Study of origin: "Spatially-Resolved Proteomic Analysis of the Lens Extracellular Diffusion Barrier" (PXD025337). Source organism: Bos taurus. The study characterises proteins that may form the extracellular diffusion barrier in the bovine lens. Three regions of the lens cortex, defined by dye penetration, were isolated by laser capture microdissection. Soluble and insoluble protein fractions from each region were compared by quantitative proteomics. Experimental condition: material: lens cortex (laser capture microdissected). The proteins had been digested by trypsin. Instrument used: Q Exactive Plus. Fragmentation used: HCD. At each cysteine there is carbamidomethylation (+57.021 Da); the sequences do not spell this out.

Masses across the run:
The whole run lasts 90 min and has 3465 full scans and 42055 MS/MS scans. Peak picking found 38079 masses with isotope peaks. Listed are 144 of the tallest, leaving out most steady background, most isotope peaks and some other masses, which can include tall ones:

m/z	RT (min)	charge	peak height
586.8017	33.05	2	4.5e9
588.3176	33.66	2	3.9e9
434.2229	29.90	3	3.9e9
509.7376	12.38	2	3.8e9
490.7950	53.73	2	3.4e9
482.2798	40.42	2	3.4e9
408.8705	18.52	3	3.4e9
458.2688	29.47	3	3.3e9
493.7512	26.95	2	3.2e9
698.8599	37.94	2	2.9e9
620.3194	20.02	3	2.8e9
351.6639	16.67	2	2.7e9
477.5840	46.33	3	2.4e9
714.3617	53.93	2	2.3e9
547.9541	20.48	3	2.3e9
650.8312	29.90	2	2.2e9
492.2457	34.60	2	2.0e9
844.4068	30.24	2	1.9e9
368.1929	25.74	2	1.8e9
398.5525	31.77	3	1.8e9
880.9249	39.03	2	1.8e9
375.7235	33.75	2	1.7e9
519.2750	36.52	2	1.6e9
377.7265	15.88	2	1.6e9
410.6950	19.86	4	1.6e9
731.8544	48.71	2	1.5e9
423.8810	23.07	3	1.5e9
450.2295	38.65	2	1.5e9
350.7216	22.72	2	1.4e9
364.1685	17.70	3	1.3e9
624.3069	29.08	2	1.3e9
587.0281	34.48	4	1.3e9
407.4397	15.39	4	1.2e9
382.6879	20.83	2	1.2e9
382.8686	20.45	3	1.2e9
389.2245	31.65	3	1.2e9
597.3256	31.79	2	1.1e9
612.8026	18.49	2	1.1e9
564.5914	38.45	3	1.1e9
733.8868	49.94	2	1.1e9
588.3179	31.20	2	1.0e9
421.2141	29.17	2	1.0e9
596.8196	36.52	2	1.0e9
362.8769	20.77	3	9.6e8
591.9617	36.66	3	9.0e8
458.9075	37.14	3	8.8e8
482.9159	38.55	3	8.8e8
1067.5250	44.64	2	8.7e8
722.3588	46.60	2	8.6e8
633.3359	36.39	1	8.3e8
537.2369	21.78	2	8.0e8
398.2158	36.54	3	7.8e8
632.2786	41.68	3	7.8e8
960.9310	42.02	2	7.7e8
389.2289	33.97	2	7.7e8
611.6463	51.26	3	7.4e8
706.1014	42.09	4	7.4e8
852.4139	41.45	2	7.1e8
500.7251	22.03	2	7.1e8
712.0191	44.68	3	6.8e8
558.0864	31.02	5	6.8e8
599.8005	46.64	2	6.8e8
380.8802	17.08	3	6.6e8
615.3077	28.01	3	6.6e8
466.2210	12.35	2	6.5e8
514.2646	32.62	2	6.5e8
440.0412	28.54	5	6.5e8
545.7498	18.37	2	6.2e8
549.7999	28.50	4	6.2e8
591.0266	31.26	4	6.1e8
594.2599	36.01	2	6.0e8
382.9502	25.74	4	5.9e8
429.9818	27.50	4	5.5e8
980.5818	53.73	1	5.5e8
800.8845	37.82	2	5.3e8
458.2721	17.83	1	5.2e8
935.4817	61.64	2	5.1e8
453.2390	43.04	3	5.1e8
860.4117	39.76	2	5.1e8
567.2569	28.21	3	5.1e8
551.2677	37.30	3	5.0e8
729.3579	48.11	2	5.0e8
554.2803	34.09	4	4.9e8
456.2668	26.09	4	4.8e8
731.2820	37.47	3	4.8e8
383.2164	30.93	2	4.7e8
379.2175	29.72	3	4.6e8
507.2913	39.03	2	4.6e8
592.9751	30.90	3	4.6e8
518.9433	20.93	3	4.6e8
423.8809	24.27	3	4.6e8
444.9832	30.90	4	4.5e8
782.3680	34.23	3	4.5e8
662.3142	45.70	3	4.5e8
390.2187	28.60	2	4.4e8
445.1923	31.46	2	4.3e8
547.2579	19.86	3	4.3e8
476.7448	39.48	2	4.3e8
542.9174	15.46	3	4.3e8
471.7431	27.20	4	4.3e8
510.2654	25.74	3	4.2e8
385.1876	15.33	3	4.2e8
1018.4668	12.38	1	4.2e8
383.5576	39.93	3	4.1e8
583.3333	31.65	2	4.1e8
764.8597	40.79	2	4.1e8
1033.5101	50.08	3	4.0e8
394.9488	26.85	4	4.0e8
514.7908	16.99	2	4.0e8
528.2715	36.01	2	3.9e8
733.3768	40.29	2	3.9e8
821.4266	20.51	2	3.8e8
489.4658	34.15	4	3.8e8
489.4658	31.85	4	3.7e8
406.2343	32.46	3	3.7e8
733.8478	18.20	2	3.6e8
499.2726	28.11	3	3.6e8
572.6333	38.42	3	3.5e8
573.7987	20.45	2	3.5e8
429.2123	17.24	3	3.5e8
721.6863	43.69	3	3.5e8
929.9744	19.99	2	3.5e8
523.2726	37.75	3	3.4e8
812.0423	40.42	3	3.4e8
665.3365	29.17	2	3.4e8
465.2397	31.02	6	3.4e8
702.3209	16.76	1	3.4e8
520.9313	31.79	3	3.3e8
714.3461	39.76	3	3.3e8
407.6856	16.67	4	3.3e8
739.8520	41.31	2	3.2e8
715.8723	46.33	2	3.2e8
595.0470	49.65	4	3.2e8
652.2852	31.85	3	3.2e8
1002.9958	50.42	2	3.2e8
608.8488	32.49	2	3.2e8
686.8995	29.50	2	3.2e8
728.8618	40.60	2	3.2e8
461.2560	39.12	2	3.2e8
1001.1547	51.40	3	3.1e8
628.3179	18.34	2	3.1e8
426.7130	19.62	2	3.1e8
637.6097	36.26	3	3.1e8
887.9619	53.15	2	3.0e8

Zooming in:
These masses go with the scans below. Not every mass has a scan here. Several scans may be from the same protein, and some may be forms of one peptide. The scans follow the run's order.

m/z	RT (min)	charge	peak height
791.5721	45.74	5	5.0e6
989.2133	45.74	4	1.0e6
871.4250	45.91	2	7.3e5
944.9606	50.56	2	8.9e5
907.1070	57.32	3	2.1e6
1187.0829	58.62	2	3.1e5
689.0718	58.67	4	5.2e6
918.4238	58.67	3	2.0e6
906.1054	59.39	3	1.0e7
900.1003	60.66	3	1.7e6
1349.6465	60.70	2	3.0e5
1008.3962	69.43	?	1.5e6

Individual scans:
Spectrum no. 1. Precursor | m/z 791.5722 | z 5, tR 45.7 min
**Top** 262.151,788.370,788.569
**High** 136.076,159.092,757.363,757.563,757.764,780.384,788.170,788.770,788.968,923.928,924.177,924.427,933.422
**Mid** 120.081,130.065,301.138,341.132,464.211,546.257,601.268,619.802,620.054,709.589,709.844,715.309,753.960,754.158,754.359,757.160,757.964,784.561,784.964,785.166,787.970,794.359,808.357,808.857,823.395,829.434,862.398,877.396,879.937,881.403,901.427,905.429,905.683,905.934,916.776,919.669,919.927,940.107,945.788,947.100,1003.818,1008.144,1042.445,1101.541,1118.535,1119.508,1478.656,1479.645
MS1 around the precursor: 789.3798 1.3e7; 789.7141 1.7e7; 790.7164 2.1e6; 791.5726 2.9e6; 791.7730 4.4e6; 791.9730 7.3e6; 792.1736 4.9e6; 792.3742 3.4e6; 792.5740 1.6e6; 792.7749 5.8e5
Matched peaks: 262.151 -> y2 +SR, 464.211 -> y4 +SD, 601.268 -> y5 +H, 301.138 -> y5(2+), 715.309 -> y6 +N, 823.395 -> y14(2+), 879.937 -> y15(2+) +L, 1101.541 -> y19(2+), 780.384 -> y20(3+) +H, 916.776 -> y25(3+), 945.788 -> y26(3+) +S, 757.160 -> y33(5+), 862.398 -> b7, 933.422 -> b8 +A, 1119.508 -> b9 +W, 1478.656 -> b14, 808.357 -> b15(2+) +H, 1118.535 -> b30(3+), 1042.445 -> y9-17, 905.429 -> a8, 787.970 -> parent-18(5+), 788.170 -> parent-17(5+), 120.081 -> imm(F), 136.076 -> imm(Y), 159.092 -> imm(W), 757.363 -> y33(5+) isotope, 757.563 -> y33(5+) 2nd isotope, 757.764 -> y33(5+) 3rd isotope, 788.370 -> parent-17(5+) isotope, 788.569 -> parent-17(5+) 2nd isotope, 788.770 -> parent-17(5+) 3rd isotope, 808.857 -> b15(2+) isotope
Top candidate: GDYPRWSAWSGSAGHHSDQLLSFRPVLCANHSDSR, probability 90%

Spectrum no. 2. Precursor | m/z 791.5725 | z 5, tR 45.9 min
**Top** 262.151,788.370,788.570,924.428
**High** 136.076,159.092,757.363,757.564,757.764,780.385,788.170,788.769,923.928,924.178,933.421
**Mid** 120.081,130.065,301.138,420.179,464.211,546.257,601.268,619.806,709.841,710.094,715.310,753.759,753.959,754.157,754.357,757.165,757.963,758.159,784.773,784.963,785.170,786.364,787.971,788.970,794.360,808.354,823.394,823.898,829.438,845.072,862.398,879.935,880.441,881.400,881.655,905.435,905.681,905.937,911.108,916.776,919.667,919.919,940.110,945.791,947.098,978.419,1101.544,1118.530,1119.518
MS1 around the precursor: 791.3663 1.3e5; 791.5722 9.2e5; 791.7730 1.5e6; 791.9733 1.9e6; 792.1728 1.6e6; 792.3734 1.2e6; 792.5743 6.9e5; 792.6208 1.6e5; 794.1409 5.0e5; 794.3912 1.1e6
Same precursor as scan 1 and at about the same time. The peaks in common include that scan's y6, y14(2+), y15(2+), y19(2+), y20(3+), y25(3+), y26(3+) and y33(5+).
Matched peaks: 262.151 -> y2 +SR, 464.211 -> y4 +SD, 601.268 -> y5 +H, 301.138 -> y5(2+), 715.310 -> y6 +N, 786.364 -> y7 +A, 823.394 -> y14(2+), 879.935 -> y15(2+) +L, 1101.544 -> y19(2+), 780.385 -> y20(3+) +H, 845.072 -> y22(3+) +GH, 916.776 -> y25(3+) +GSA, 945.791 -> y26(3+) +S, 757.165 -> y33(5+), 862.398 -> b7, 933.421 -> b8 +A, 1119.518 -> b9 +W, 808.354 -> b15(2+), 1118.530 -> b30(3+), 787.971 -> parent-18(5+), 788.170 -> parent-17(5+), 120.081 -> imm(F), 136.076 -> imm(Y), 159.092 -> imm(W), 757.363 -> y33(5+) isotope, 757.564 -> y33(5+) 2nd isotope, 757.764 -> y33(5+) 3rd isotope, 788.370 -> parent-17(5+) isotope, 788.570 -> parent-17(5+) 2nd isotope, 788.769 -> parent-17(5+) 3rd isotope, 823.898 -> y14(2+) isotope, 880.441 -> y15(2+) isotope
Top candidate: GDYPRWSAWSGSAGHHSDQLLSFRPVLCANHSDSR, probability 90%

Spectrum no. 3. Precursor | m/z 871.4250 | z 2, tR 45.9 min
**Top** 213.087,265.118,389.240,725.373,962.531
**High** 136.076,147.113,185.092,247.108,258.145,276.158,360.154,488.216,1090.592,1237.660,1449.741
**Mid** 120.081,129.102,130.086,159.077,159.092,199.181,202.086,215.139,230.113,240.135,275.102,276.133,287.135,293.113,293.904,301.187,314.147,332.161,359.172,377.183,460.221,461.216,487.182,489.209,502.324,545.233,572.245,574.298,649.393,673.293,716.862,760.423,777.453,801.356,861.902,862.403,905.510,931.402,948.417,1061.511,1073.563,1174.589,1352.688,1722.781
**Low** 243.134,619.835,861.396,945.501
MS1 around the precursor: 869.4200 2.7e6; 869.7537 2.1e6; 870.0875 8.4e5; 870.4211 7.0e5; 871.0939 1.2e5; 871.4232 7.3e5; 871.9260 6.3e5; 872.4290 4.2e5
Matched peaks: 147.113 -> y1 +K, 276.158 -> y2 +E, 389.240 -> y3 +L, 502.324 -> y4 +I, 649.393 -> y5 +F, 777.453 -> y6 +Q, 905.510 -> y7 +Q, 962.531 -> y8 +G, 1090.592 -> y9 +Q, 1237.660 -> y10 +F, 1352.688 -> y11 +D, 1449.741 -> y12 +P, 725.373 -> y12(2+), 293.113 -> b2 +EY, 129.102 -> y1-18, 130.086 -> y1-17, 258.145 -> y2-18, 760.423 -> y6-17, 945.501 -> y8-17, 1073.563 -> y9-17, 716.862 -> y12-17(2+), 275.102 -> b2-18, 487.182 -> b4-18, 265.118 -> a2, 185.092 -> internal PD-28, 213.087 -> internal PD, 215.139 -> internal LE-28, 243.134 -> internal LE, 276.133 -> internal FQ, 314.147 -> internal QGQ, 360.154 -> internal PDF, 461.216 -> internal FQGQ, 488.216 -> internal PDFQ, 545.233 -> internal PDFQG, 673.293 -> internal PDFQGQ, 120.081 -> imm(F), 136.076 -> imm(Y)
Top candidate: EYPDFQGQQFILEK, probability 99%

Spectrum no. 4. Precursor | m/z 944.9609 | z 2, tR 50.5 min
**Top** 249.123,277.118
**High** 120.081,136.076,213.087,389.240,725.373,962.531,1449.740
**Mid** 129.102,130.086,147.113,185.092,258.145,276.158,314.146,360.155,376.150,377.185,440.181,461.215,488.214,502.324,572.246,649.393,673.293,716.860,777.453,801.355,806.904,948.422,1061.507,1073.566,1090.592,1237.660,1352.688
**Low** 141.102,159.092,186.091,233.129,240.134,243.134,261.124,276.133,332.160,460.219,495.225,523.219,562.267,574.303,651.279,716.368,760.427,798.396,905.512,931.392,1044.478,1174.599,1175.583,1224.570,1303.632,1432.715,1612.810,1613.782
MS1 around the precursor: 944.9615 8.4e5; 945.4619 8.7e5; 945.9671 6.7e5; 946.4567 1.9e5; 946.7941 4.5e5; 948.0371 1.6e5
Against scan 3, this peptide measures about 147.07 Da heavier. Shared peaks include scan 3's y6, y7, y8, y9, y10, y11, y12 and y12(2+). Shifted by that mass: scan 3's b2 to 440.181 (b3 here).
Matched peaks: 147.113 -> y1 +K, 276.158 -> y2 +E, 389.240 -> y3 +L, 502.324 -> y4 +I, 649.393 -> y5 +F, 777.453 -> y6 +Q, 905.512 -> y7 +Q, 962.531 -> y8 +G, 1090.592 -> y9 +Q, 1237.660 -> y10 +F, 1352.688 -> y11 +D, 1449.740 -> y12 +P, 725.373 -> y12(2+), 1612.810 -> y13 +Y, 806.904 -> y13(2+), 277.118 -> b2 +FE, 440.181 -> b3 +Y, 129.102 -> y1-18, 130.086 -> y1-17, 258.145 -> y2-18, 760.427 -> y6-17, 1073.566 -> y9-17, 1432.715 -> y12-17, 716.368 -> y12-18(2+), 716.860 -> y12-17(2+), 798.396 -> y13-17(2+), 249.123 -> a2, 185.092 -> internal PD-28, 213.087 -> internal PD, 233.129 -> internal YP-28, 243.134 -> internal LE, 261.124 -> internal YP, 276.133 -> internal FQ, 314.146 -> internal QGQ, 360.155 -> internal PDF, 376.150 -> internal YPD, 461.215 -> internal FQGQ, 488.214 -> internal PDFQ, 523.219 -> internal YPDF, 673.293 -> internal PDFQGQ, 120.081 -> imm(F), 136.076 -> imm(Y)
Top candidate: FEYPDFQGQQFILEK, probability 99%

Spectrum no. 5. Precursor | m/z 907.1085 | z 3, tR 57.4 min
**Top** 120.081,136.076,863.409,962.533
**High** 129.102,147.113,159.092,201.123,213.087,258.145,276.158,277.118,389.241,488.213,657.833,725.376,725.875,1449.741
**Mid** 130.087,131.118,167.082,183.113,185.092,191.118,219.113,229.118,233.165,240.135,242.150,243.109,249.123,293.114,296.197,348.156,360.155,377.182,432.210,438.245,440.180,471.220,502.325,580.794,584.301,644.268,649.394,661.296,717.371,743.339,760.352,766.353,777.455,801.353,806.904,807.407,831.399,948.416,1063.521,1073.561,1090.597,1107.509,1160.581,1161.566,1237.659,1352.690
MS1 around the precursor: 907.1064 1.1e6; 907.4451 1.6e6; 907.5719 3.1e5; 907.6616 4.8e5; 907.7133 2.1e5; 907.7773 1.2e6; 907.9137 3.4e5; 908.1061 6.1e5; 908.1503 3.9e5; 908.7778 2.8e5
Compared with scan 4, the neutral mass is about 830.40 Da heavier. Shared peaks include scan 4's y6, y8, y9, y10, y11, y12, y12(2+) and y13(2+). Shifted by that mass: scan 4's b2 to 1107.509 (b10 here).
Matched peaks: 147.113 -> y1 +K, 276.158 -> y2 +E, 389.241 -> y3 +L, 502.325 -> y4 +I, 649.394 -> y5 +F, 777.455 -> y6 +Q, 962.533 -> y8 +GQ, 1090.597 -> y9 +Q, 1237.659 -> y10 +F, 1352.690 -> y11 +D, 1449.741 -> y12 +P, 725.376 -> y12(2+), 806.904 -> y13(2+) +Y, 1160.581 -> y19(2+), 229.118 -> b2 +VE, 471.220 -> b5 +NGA, 661.296 -> b6 +W(+3.99), 831.399 -> b8 +VA, 1107.509 -> b10 +FE, 129.102 -> y1-18, 130.087 -> y1-17, 258.145 -> y2-18, 1073.561 -> y9-17, 644.268 -> b6-17, 743.339 -> b7-17, 201.123 -> a2, 185.092 -> internal PD-28, 191.118 -> internal AF-28, 213.087 -> internal PD, 219.113 -> internal AF, 243.109 -> internal NGA, 249.123 -> internal FE-28, 277.118 -> internal FE, 293.114 -> internal EY, 348.156 -> internal AFE, 360.155 -> internal PDF, 440.180 -> internal FEY, 488.213 -> internal PDFQ, 120.081 -> imm(F), 136.076 -> imm(Y), 159.092 -> imm(W), 725.875 -> y12(2+) isotope, 807.407 -> y13(2+) isotope
Top candidate: VENGAW(+3.99)VAFEYPDFQGQQFILEK, probability 90%

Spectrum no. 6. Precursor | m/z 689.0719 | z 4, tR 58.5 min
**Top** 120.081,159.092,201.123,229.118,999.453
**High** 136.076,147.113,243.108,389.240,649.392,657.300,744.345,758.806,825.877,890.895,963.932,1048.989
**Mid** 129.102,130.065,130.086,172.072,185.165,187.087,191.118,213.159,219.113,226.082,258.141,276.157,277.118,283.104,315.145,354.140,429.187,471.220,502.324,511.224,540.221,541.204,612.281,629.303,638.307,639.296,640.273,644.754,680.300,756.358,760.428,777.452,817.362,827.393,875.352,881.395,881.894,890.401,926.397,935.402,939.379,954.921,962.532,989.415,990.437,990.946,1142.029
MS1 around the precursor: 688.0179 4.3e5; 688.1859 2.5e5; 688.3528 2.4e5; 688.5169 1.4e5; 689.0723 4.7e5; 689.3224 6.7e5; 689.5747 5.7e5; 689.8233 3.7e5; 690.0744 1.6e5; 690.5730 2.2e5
Relative to scan 5, this peptide measures about 33.95 Da heavier. Recurring here: that scan's b5, y1, y2, y3, y4, y5, y6 and y8.
Matched peaks: 147.113 -> y1 +K, 276.157 -> y2 +E, 389.240 -> y3 +L, 502.324 -> y4 +I, 649.392 -> y5 +F, 777.452 -> y6 +Q, 962.532 -> y8 +GQ, 744.345 -> y12(2+), 825.877 -> y13(2+) +Y, 890.401 -> y14(2+) +E, 963.932 -> y15(2+) +F, 999.453 -> y16(2+) +A, 1048.989 -> y17(2+) +V, 1142.029 -> y18(2+) +W, 229.118 -> b2 +VE, 471.220 -> b5 +NGA, 657.300 -> b6 +W, 756.358 -> b7 +V, 827.393 -> b8 +A, 129.102 -> y1-18, 130.086 -> y1-17, 258.141 -> y2-18, 760.428 -> y6-17, 817.362 -> y13-17(2+), 881.395 -> y14-18(2+), 881.894 -> y14-17(2+), 954.921 -> y15-18(2+), 990.437 -> y16-18(2+), 990.946 -> y16-17(2+), 639.296 -> b6-18, 640.273 -> b6-17, 201.123 -> a2, 629.303 -> a6, 172.072 -> internal NG, 191.118 -> internal AF-28, 219.113 -> internal AF, 243.108 -> internal NGA, 277.118 -> internal FE, 315.145 -> internal GAW, 429.187 -> internal NGAW, 120.081 -> imm(F), 136.076 -> imm(Y), 159.092 -> imm(W), 890.895 -> y14(2+) isotope
Top candidate: VENGAWVAFEYPDFQGQQFILEK + a potassium ion in place of a proton (+37.956 Da) (site open), probability 90%

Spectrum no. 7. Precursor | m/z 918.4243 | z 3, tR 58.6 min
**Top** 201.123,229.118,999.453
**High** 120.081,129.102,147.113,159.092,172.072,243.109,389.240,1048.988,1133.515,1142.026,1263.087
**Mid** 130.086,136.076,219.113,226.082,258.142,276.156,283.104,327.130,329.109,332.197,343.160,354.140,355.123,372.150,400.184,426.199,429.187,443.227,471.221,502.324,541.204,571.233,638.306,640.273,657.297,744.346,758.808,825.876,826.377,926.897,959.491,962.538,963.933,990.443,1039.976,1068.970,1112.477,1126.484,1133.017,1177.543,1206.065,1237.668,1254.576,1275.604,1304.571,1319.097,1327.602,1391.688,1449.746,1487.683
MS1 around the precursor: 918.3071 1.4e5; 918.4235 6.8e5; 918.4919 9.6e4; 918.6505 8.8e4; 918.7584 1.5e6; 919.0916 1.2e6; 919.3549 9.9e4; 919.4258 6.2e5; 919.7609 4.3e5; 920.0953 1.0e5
Same neutral mass as scan 6, at another charge and at about the same time. A modification may sit on another residue here, which would move the fragments between the two sites. Shared peaks include scan 6's y4, y8, y12(2+), y13(2+), y15(2+), y16(2+), y17(2+) and y18(2+).
Matched peaks: 147.113 -> y1 +K, 276.156 -> y2 +E, 389.240 -> y3 +L, 502.324 -> y4 +I, 962.538 -> y8, 1237.668 -> y10 +FQ, 1487.683 -> y12 +PD(+37.95), 744.346 -> y12(2+), 825.876 -> y13(2+) +Y, 963.933 -> y15(2+) +FE, 999.453 -> y16(2+) +A, 1048.988 -> y17(2+) +V, 1142.026 -> y18(2+) +W, 1177.543 -> y19(2+) +A, 1206.065 -> y20(2+) +G, 1263.087 -> y21(2+) +N, 1327.602 -> y22(2+) +E, 229.118 -> b2 +VE, 343.160 -> b3 +N, 400.184 -> b4 +G, 471.221 -> b5 +A, 657.297 -> b6 +W, 129.102 -> y1-18, 130.086 -> y1-17, 258.142 -> y2-18, 990.443 -> y16-18(2+), 1039.976 -> y17-18(2+), 1133.017 -> y18-18(2+), 1133.515 -> y18-17(2+), 1254.576 -> y21-17(2+), 1319.097 -> y22-17(2+), 640.273 -> b6-17, 201.123 -> a2, 443.227 -> a5, 172.072 -> internal NG, 219.113 -> internal AF, 243.109 -> internal NGA, 372.150 -> internal ENGA, 429.187 -> internal NGAW, 120.081 -> imm(F), 136.076 -> imm(Y), 159.092 -> imm(W), 826.377 -> y13(2+) isotope
Top candidate: VENGAWVAFEYPDFQGQQFILEK and a calcium ion in place of two protons (+37.947 Da), position not fixed by the fragments, probability 90%

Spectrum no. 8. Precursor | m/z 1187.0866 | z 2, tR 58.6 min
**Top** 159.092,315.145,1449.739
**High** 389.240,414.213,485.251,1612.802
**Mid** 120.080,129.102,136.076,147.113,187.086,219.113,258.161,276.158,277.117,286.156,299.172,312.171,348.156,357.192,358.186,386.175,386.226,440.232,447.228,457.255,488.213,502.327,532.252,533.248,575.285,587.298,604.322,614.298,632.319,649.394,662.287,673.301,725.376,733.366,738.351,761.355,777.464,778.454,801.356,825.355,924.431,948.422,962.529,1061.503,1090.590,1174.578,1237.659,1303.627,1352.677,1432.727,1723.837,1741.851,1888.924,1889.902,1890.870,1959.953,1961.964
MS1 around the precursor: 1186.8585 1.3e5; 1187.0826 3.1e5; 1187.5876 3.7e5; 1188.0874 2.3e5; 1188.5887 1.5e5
Compared with scan 4, the neutral mass is about 484.25 Da heavier. The peaks in common include that scan's y5, y8, y9, y10, y11, y12, y12(2+) and y13. Moved by the same mass: scan 4's b2 to 761.355 (b7 here), b3 to 924.431 (b8 here).
Matched peaks: 147.113 -> y1 +K, 276.158 -> y2 +E, 389.240 -> y3 +L, 502.327 -> y4 +I, 649.394 -> y5 +F, 962.529 -> y8 +GQQ, 1090.590 -> y9 +Q, 1237.659 -> y10 +F, 1352.677 -> y11 +D, 1449.739 -> y12 +P, 725.376 -> y12(2+), 1612.802 -> y13 +Y, 1741.851 -> y14 +E, 1888.924 -> y15 +F, 1959.953 -> y16 +A, 315.145 -> b3 +GAW, 414.213 -> b4 +V, 485.251 -> b5 +A, 632.319 -> b6 +F, 761.355 -> b7 +E, 924.431 -> b8 +Y, 129.102 -> y1-18, 1432.727 -> y12-17, 1723.837 -> y14-18, 457.255 -> a5, 604.322 -> a6, 733.366 -> a7, 219.113 -> internal AF, 258.161 -> internal WV-28, 277.117 -> internal FE, 286.156 -> internal WV, 348.156 -> internal AFE, 357.192 -> internal AWV, 447.228 -> internal VAFE, 488.213 -> internal PDFQ, 120.080 -> imm(F), 136.076 -> imm(Y), 159.092 -> imm(W)
Top candidate: GAWVAFEYPDFQGQQFILEK, probability 99%

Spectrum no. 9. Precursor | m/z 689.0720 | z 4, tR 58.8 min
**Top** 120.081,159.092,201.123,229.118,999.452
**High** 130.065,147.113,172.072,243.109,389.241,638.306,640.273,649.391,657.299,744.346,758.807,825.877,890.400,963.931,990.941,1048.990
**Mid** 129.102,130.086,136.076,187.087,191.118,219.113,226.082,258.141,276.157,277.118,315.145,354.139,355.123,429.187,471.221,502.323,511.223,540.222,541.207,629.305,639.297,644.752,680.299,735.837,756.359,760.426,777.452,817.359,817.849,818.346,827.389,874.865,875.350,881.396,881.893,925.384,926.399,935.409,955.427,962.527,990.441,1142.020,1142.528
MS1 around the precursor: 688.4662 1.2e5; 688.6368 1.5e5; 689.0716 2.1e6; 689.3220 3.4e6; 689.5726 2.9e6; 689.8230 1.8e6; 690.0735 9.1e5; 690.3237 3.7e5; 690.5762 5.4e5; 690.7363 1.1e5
Same precursor as scan 6 and at about the same time. Shared peaks include that scan's y8, y12(2+), y13(2+), y14(2+), y15(2+), y16(2+), y17(2+) and y18(2+).
Matched peaks: 147.113 -> y1 +K, 276.157 -> y2 +E, 389.241 -> y3 +L, 502.323 -> y4 +I, 649.391 -> y5 +F, 777.452 -> y6 +Q, 962.527 -> y8 +GQ, 744.346 -> y12(2+), 825.877 -> y13(2+) +Y, 890.400 -> y14(2+) +E, 963.931 -> y15(2+) +F, 999.452 -> y16(2+) +A, 1048.990 -> y17(2+) +V, 1142.020 -> y18(2+) +W, 229.118 -> b2 +VE, 471.221 -> b5 +NGA, 657.299 -> b6 +W, 756.359 -> b7 +V, 827.389 -> b8 +A, 129.102 -> y1-18, 130.086 -> y1-17, 258.141 -> y2-18, 760.426 -> y6-17, 735.837 -> y12-17(2+), 817.359 -> y13-17(2+), 881.396 -> y14-18(2+), 881.893 -> y14-17(2+), 955.427 -> y15-17(2+), 990.441 -> y16-18(2+), 990.941 -> y16-17(2+), 639.297 -> b6-18, 640.273 -> b6-17, 201.123 -> a2, 629.305 -> a6, 172.072 -> internal NG, 191.118 -> internal AF-28, 219.113 -> internal AF, 243.109 -> internal NGA, 277.118 -> internal FE, 315.145 -> internal GAW, 429.187 -> internal NGAW, 120.081 -> imm(F), 136.076 -> imm(Y), 159.092 -> imm(W), 1142.528 -> y18(2+) isotope
Top candidate: VENGAWVAFEYPDFQGQQFILEK with a potassium ion in place of a proton (+37.956 Da) (unlocalised), probability 90%

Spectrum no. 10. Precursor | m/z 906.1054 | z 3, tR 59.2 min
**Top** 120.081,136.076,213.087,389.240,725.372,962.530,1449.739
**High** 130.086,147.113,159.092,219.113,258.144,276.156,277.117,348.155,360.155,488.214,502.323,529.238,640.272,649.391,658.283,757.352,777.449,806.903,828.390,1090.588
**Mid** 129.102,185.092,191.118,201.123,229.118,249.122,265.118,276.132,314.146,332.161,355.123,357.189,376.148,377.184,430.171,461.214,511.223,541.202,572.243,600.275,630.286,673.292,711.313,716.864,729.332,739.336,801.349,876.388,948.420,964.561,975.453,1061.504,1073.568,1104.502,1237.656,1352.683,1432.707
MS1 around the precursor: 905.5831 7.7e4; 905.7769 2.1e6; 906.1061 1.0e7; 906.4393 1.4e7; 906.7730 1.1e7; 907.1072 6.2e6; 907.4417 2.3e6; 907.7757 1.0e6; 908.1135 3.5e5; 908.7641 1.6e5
Relative to scan 5, the neutral mass is about 3.01 Da lighter. The peaks in common include that scan's y6, y8, y9, y10, y11, y12, y12(2+) and y13(2+). Moved by the same mass: scan 5's b6 to 658.283, b8 to 828.390, b10 to 1104.502.
Matched peaks: 147.113 -> y1 +K, 276.156 -> y2 +E, 389.240 -> y3 +L, 502.323 -> y4 +I, 649.391 -> y5 +F, 777.449 -> y6 +Q, 962.530 -> y8 +GQ, 1090.588 -> y9 +Q, 1237.656 -> y10 +F, 1352.683 -> y11 +D, 1449.739 -> y12 +P, 725.372 -> y12(2+), 806.903 -> y13(2+) +Y, 229.118 -> b2 +VE, 658.283 -> b6, 757.352 -> b7 +V, 828.390 -> b8 +A, 975.453 -> b9 +F, 1104.502 -> b10 +E, 129.102 -> y1-18, 130.086 -> y1-17, 258.144 -> y2-18, 1073.568 -> y9-17, 1432.707 -> y12-17, 716.864 -> y12-17(2+), 640.272 -> b6-18, 739.336 -> b7-18, 201.123 -> a2, 630.286 -> a6, 185.092 -> internal PD-28, 191.118 -> internal AF-28, 213.087 -> internal PD, 219.113 -> internal AF, 249.122 -> internal FE-28, 276.132 -> internal FQ, 277.117 -> internal FE, 314.146 -> internal QGQ, 348.155 -> internal AFE, 357.189 -> internal AWV, 360.155 -> internal PDF, 376.148 -> internal YPD, 430.171 -> internal N(+0.98)GAW, 461.214 -> internal FQGQ, 488.214 -> internal PDFQ, 673.292 -> internal PDFQGQ, 120.081 -> imm(F), 136.076 -> imm(Y), 159.092 -> imm(W)
Top candidate: VEN(+0.98)GAWVAFEYPDFQGQQFILEK, probability 90%

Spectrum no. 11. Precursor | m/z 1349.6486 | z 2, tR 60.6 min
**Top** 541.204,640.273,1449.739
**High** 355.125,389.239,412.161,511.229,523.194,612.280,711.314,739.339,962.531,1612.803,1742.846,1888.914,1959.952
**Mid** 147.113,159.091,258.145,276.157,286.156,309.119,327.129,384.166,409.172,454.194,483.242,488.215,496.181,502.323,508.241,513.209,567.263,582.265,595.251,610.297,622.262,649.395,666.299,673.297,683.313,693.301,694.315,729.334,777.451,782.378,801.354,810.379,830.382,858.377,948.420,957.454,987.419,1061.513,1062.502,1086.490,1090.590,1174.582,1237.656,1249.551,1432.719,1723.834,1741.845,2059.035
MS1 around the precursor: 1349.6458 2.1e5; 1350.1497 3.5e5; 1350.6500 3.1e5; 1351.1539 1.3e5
Relative to scan 10, the neutral mass is about 18.01 Da lighter. Recurring here: that scan's y3, y4, y5, y6, y8, y9, y10 and y12. Moved by the same mass: that scan's b6 to 640.273, b7 to 739.339, b8 to 810.379, b9 to 957.454, b10 to 1086.490.
Matched peaks: 147.113 -> y1 +K, 276.157 -> y2 +E, 389.239 -> y3 +L, 502.323 -> y4 +I, 649.395 -> y5 +F, 777.451 -> y6 +Q, 962.531 -> y8 +GQ, 1090.590 -> y9 +Q, 1237.656 -> y10 +F, 1449.739 -> y12 +PD, 1612.803 -> y13 +Y, 1741.845 -> y14 +E, 1888.914 -> y15 +F, 1959.952 -> y16 +A, 2059.035 -> y17 +V, 454.194 -> b5, 640.273 -> b6 +W, 739.339 -> b7 +V, 810.379 -> b8 +A, 957.454 -> b9 +F, 1086.490 -> b10 +E, 1249.551 -> b11 +Y, 258.145 -> y2-18, 1432.719 -> y12-17, 1723.834 -> y14-18, 622.262 -> b6-18, 612.280 -> a6, 286.156 -> internal WV, 355.125 -> internal EN(-17.03)GA, 412.161 -> internal N(-17.03)GAW, 488.215 -> internal PDFQ, 673.297 -> internal PDFQGQ, 159.091 -> imm(W), 1742.846 -> y14 isotope
Top candidate: VEN(-17.03)GAWVAFEYPDFQGQQFILEK, probability 70%; or anything else, probability 30%

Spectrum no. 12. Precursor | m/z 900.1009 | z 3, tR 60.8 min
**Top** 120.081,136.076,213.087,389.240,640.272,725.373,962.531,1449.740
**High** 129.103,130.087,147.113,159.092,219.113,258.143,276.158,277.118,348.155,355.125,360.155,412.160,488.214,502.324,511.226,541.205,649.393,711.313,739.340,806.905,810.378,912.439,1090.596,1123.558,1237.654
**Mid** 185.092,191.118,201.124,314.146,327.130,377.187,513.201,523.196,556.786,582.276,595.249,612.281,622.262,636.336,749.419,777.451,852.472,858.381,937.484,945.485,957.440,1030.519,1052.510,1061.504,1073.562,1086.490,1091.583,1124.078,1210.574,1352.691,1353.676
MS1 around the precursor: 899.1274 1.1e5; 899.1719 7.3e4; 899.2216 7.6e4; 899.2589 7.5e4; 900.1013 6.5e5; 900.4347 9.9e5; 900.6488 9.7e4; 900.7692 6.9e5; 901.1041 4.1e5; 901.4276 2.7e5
Relative to scan 10, the neutral mass is about 18.01 Da lighter. Shared peaks include that scan's y6, y8, y9, y10, y11, y12, y12(2+) and y13(2+). Moved by the same mass: scan 10's b6 to 640.272, b7 to 739.340, b8 to 810.378, b9 to 957.440, b10 to 1086.490.
Matched peaks: 147.113 -> y1 +K, 276.158 -> y2 +E, 389.240 -> y3 +L, 502.324 -> y4 +I, 649.393 -> y5 +F, 777.451 -> y6 +Q, 962.531 -> y8 +GQ, 1090.596 -> y9 +Q, 1237.654 -> y10 +F, 1352.691 -> y11 +D, 1449.740 -> y12 +P, 725.373 -> y12(2+), 806.905 -> y13(2+) +Y, 640.272 -> b6, 739.340 -> b7 +V, 810.378 -> b8 +A, 957.440 -> b9 +F, 1086.490 -> b10 +E, 129.103 -> y1-18, 130.087 -> y1-17, 258.143 -> y2-18, 1073.562 -> y9-17, 622.262 -> b6-18, 201.124 -> a2, 612.281 -> a6, 185.092 -> internal PD-28, 191.118 -> internal AF-28, 213.087 -> internal PD, 219.113 -> internal AF, 277.118 -> internal FE, 314.146 -> internal QGQ, 348.155 -> internal AFE, 355.125 -> internal EN(-17.03)GA, 360.155 -> internal PDF, 412.160 -> internal N(-17.03)GAW, 488.214 -> internal PDFQ, 120.081 -> imm(F), 136.076 -> imm(Y), 159.092 -> imm(W)
Top candidate: VEN(-17.03)GAWVAFEYPDFQGQQFILEK, probability 70%; or anything else, probability 30%

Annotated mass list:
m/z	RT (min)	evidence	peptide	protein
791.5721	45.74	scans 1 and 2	GDYPRWSAWSGSAGHHSDQLLSFRPVLCANHSDSR	CRYBA2
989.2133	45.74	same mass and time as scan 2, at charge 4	GDYPRWSAWSGSAGHHSDQLLSFRPVLCANHSDSR	CRYBA2
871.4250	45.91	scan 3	EYPDFQGQQFILEK	CRYBA2
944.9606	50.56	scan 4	FEYPDFQGQQFILEK	CRYBA2
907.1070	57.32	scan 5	VENGAW(+3.99)VAFEYPDFQGQQFILEK	CRYBA2
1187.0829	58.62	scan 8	GAWVAFEYPDFQGQQFILEK	CRYBA2
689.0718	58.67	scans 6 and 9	VENGAWVAFEYPDFQGQQFILEK plus a potassium ion in place of a proton (+37.956 Da), site not determined	CRYBA2
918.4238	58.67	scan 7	VENGAWVAFEYPDFQGQQFILEK with a calcium ion in place of two protons (+37.947 Da); the site is not settled	CRYBA2
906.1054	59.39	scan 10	VEN(+0.98)GAWVAFEYPDFQGQQFILEK	CRYBA2
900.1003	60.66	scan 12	VEN(-17.03)GAWVAFEYPDFQGQQFILEK (uncertain)	CRYBA2, if the peptide is right
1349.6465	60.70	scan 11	VEN(-17.03)GAWVAFEYPDFQGQQFILEK (uncertain)	CRYBA2, if the peptide is right
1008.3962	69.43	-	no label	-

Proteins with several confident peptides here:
- Scans 1, 2, 3, 4, 5, 6, 7, 8, 9 and 10: 5 peptides of Beta-crystallin A2 (CRYBA2, P26444). These scans cover residues 50-107 of its 197 residues. Scans 11 and 12 may belong here too.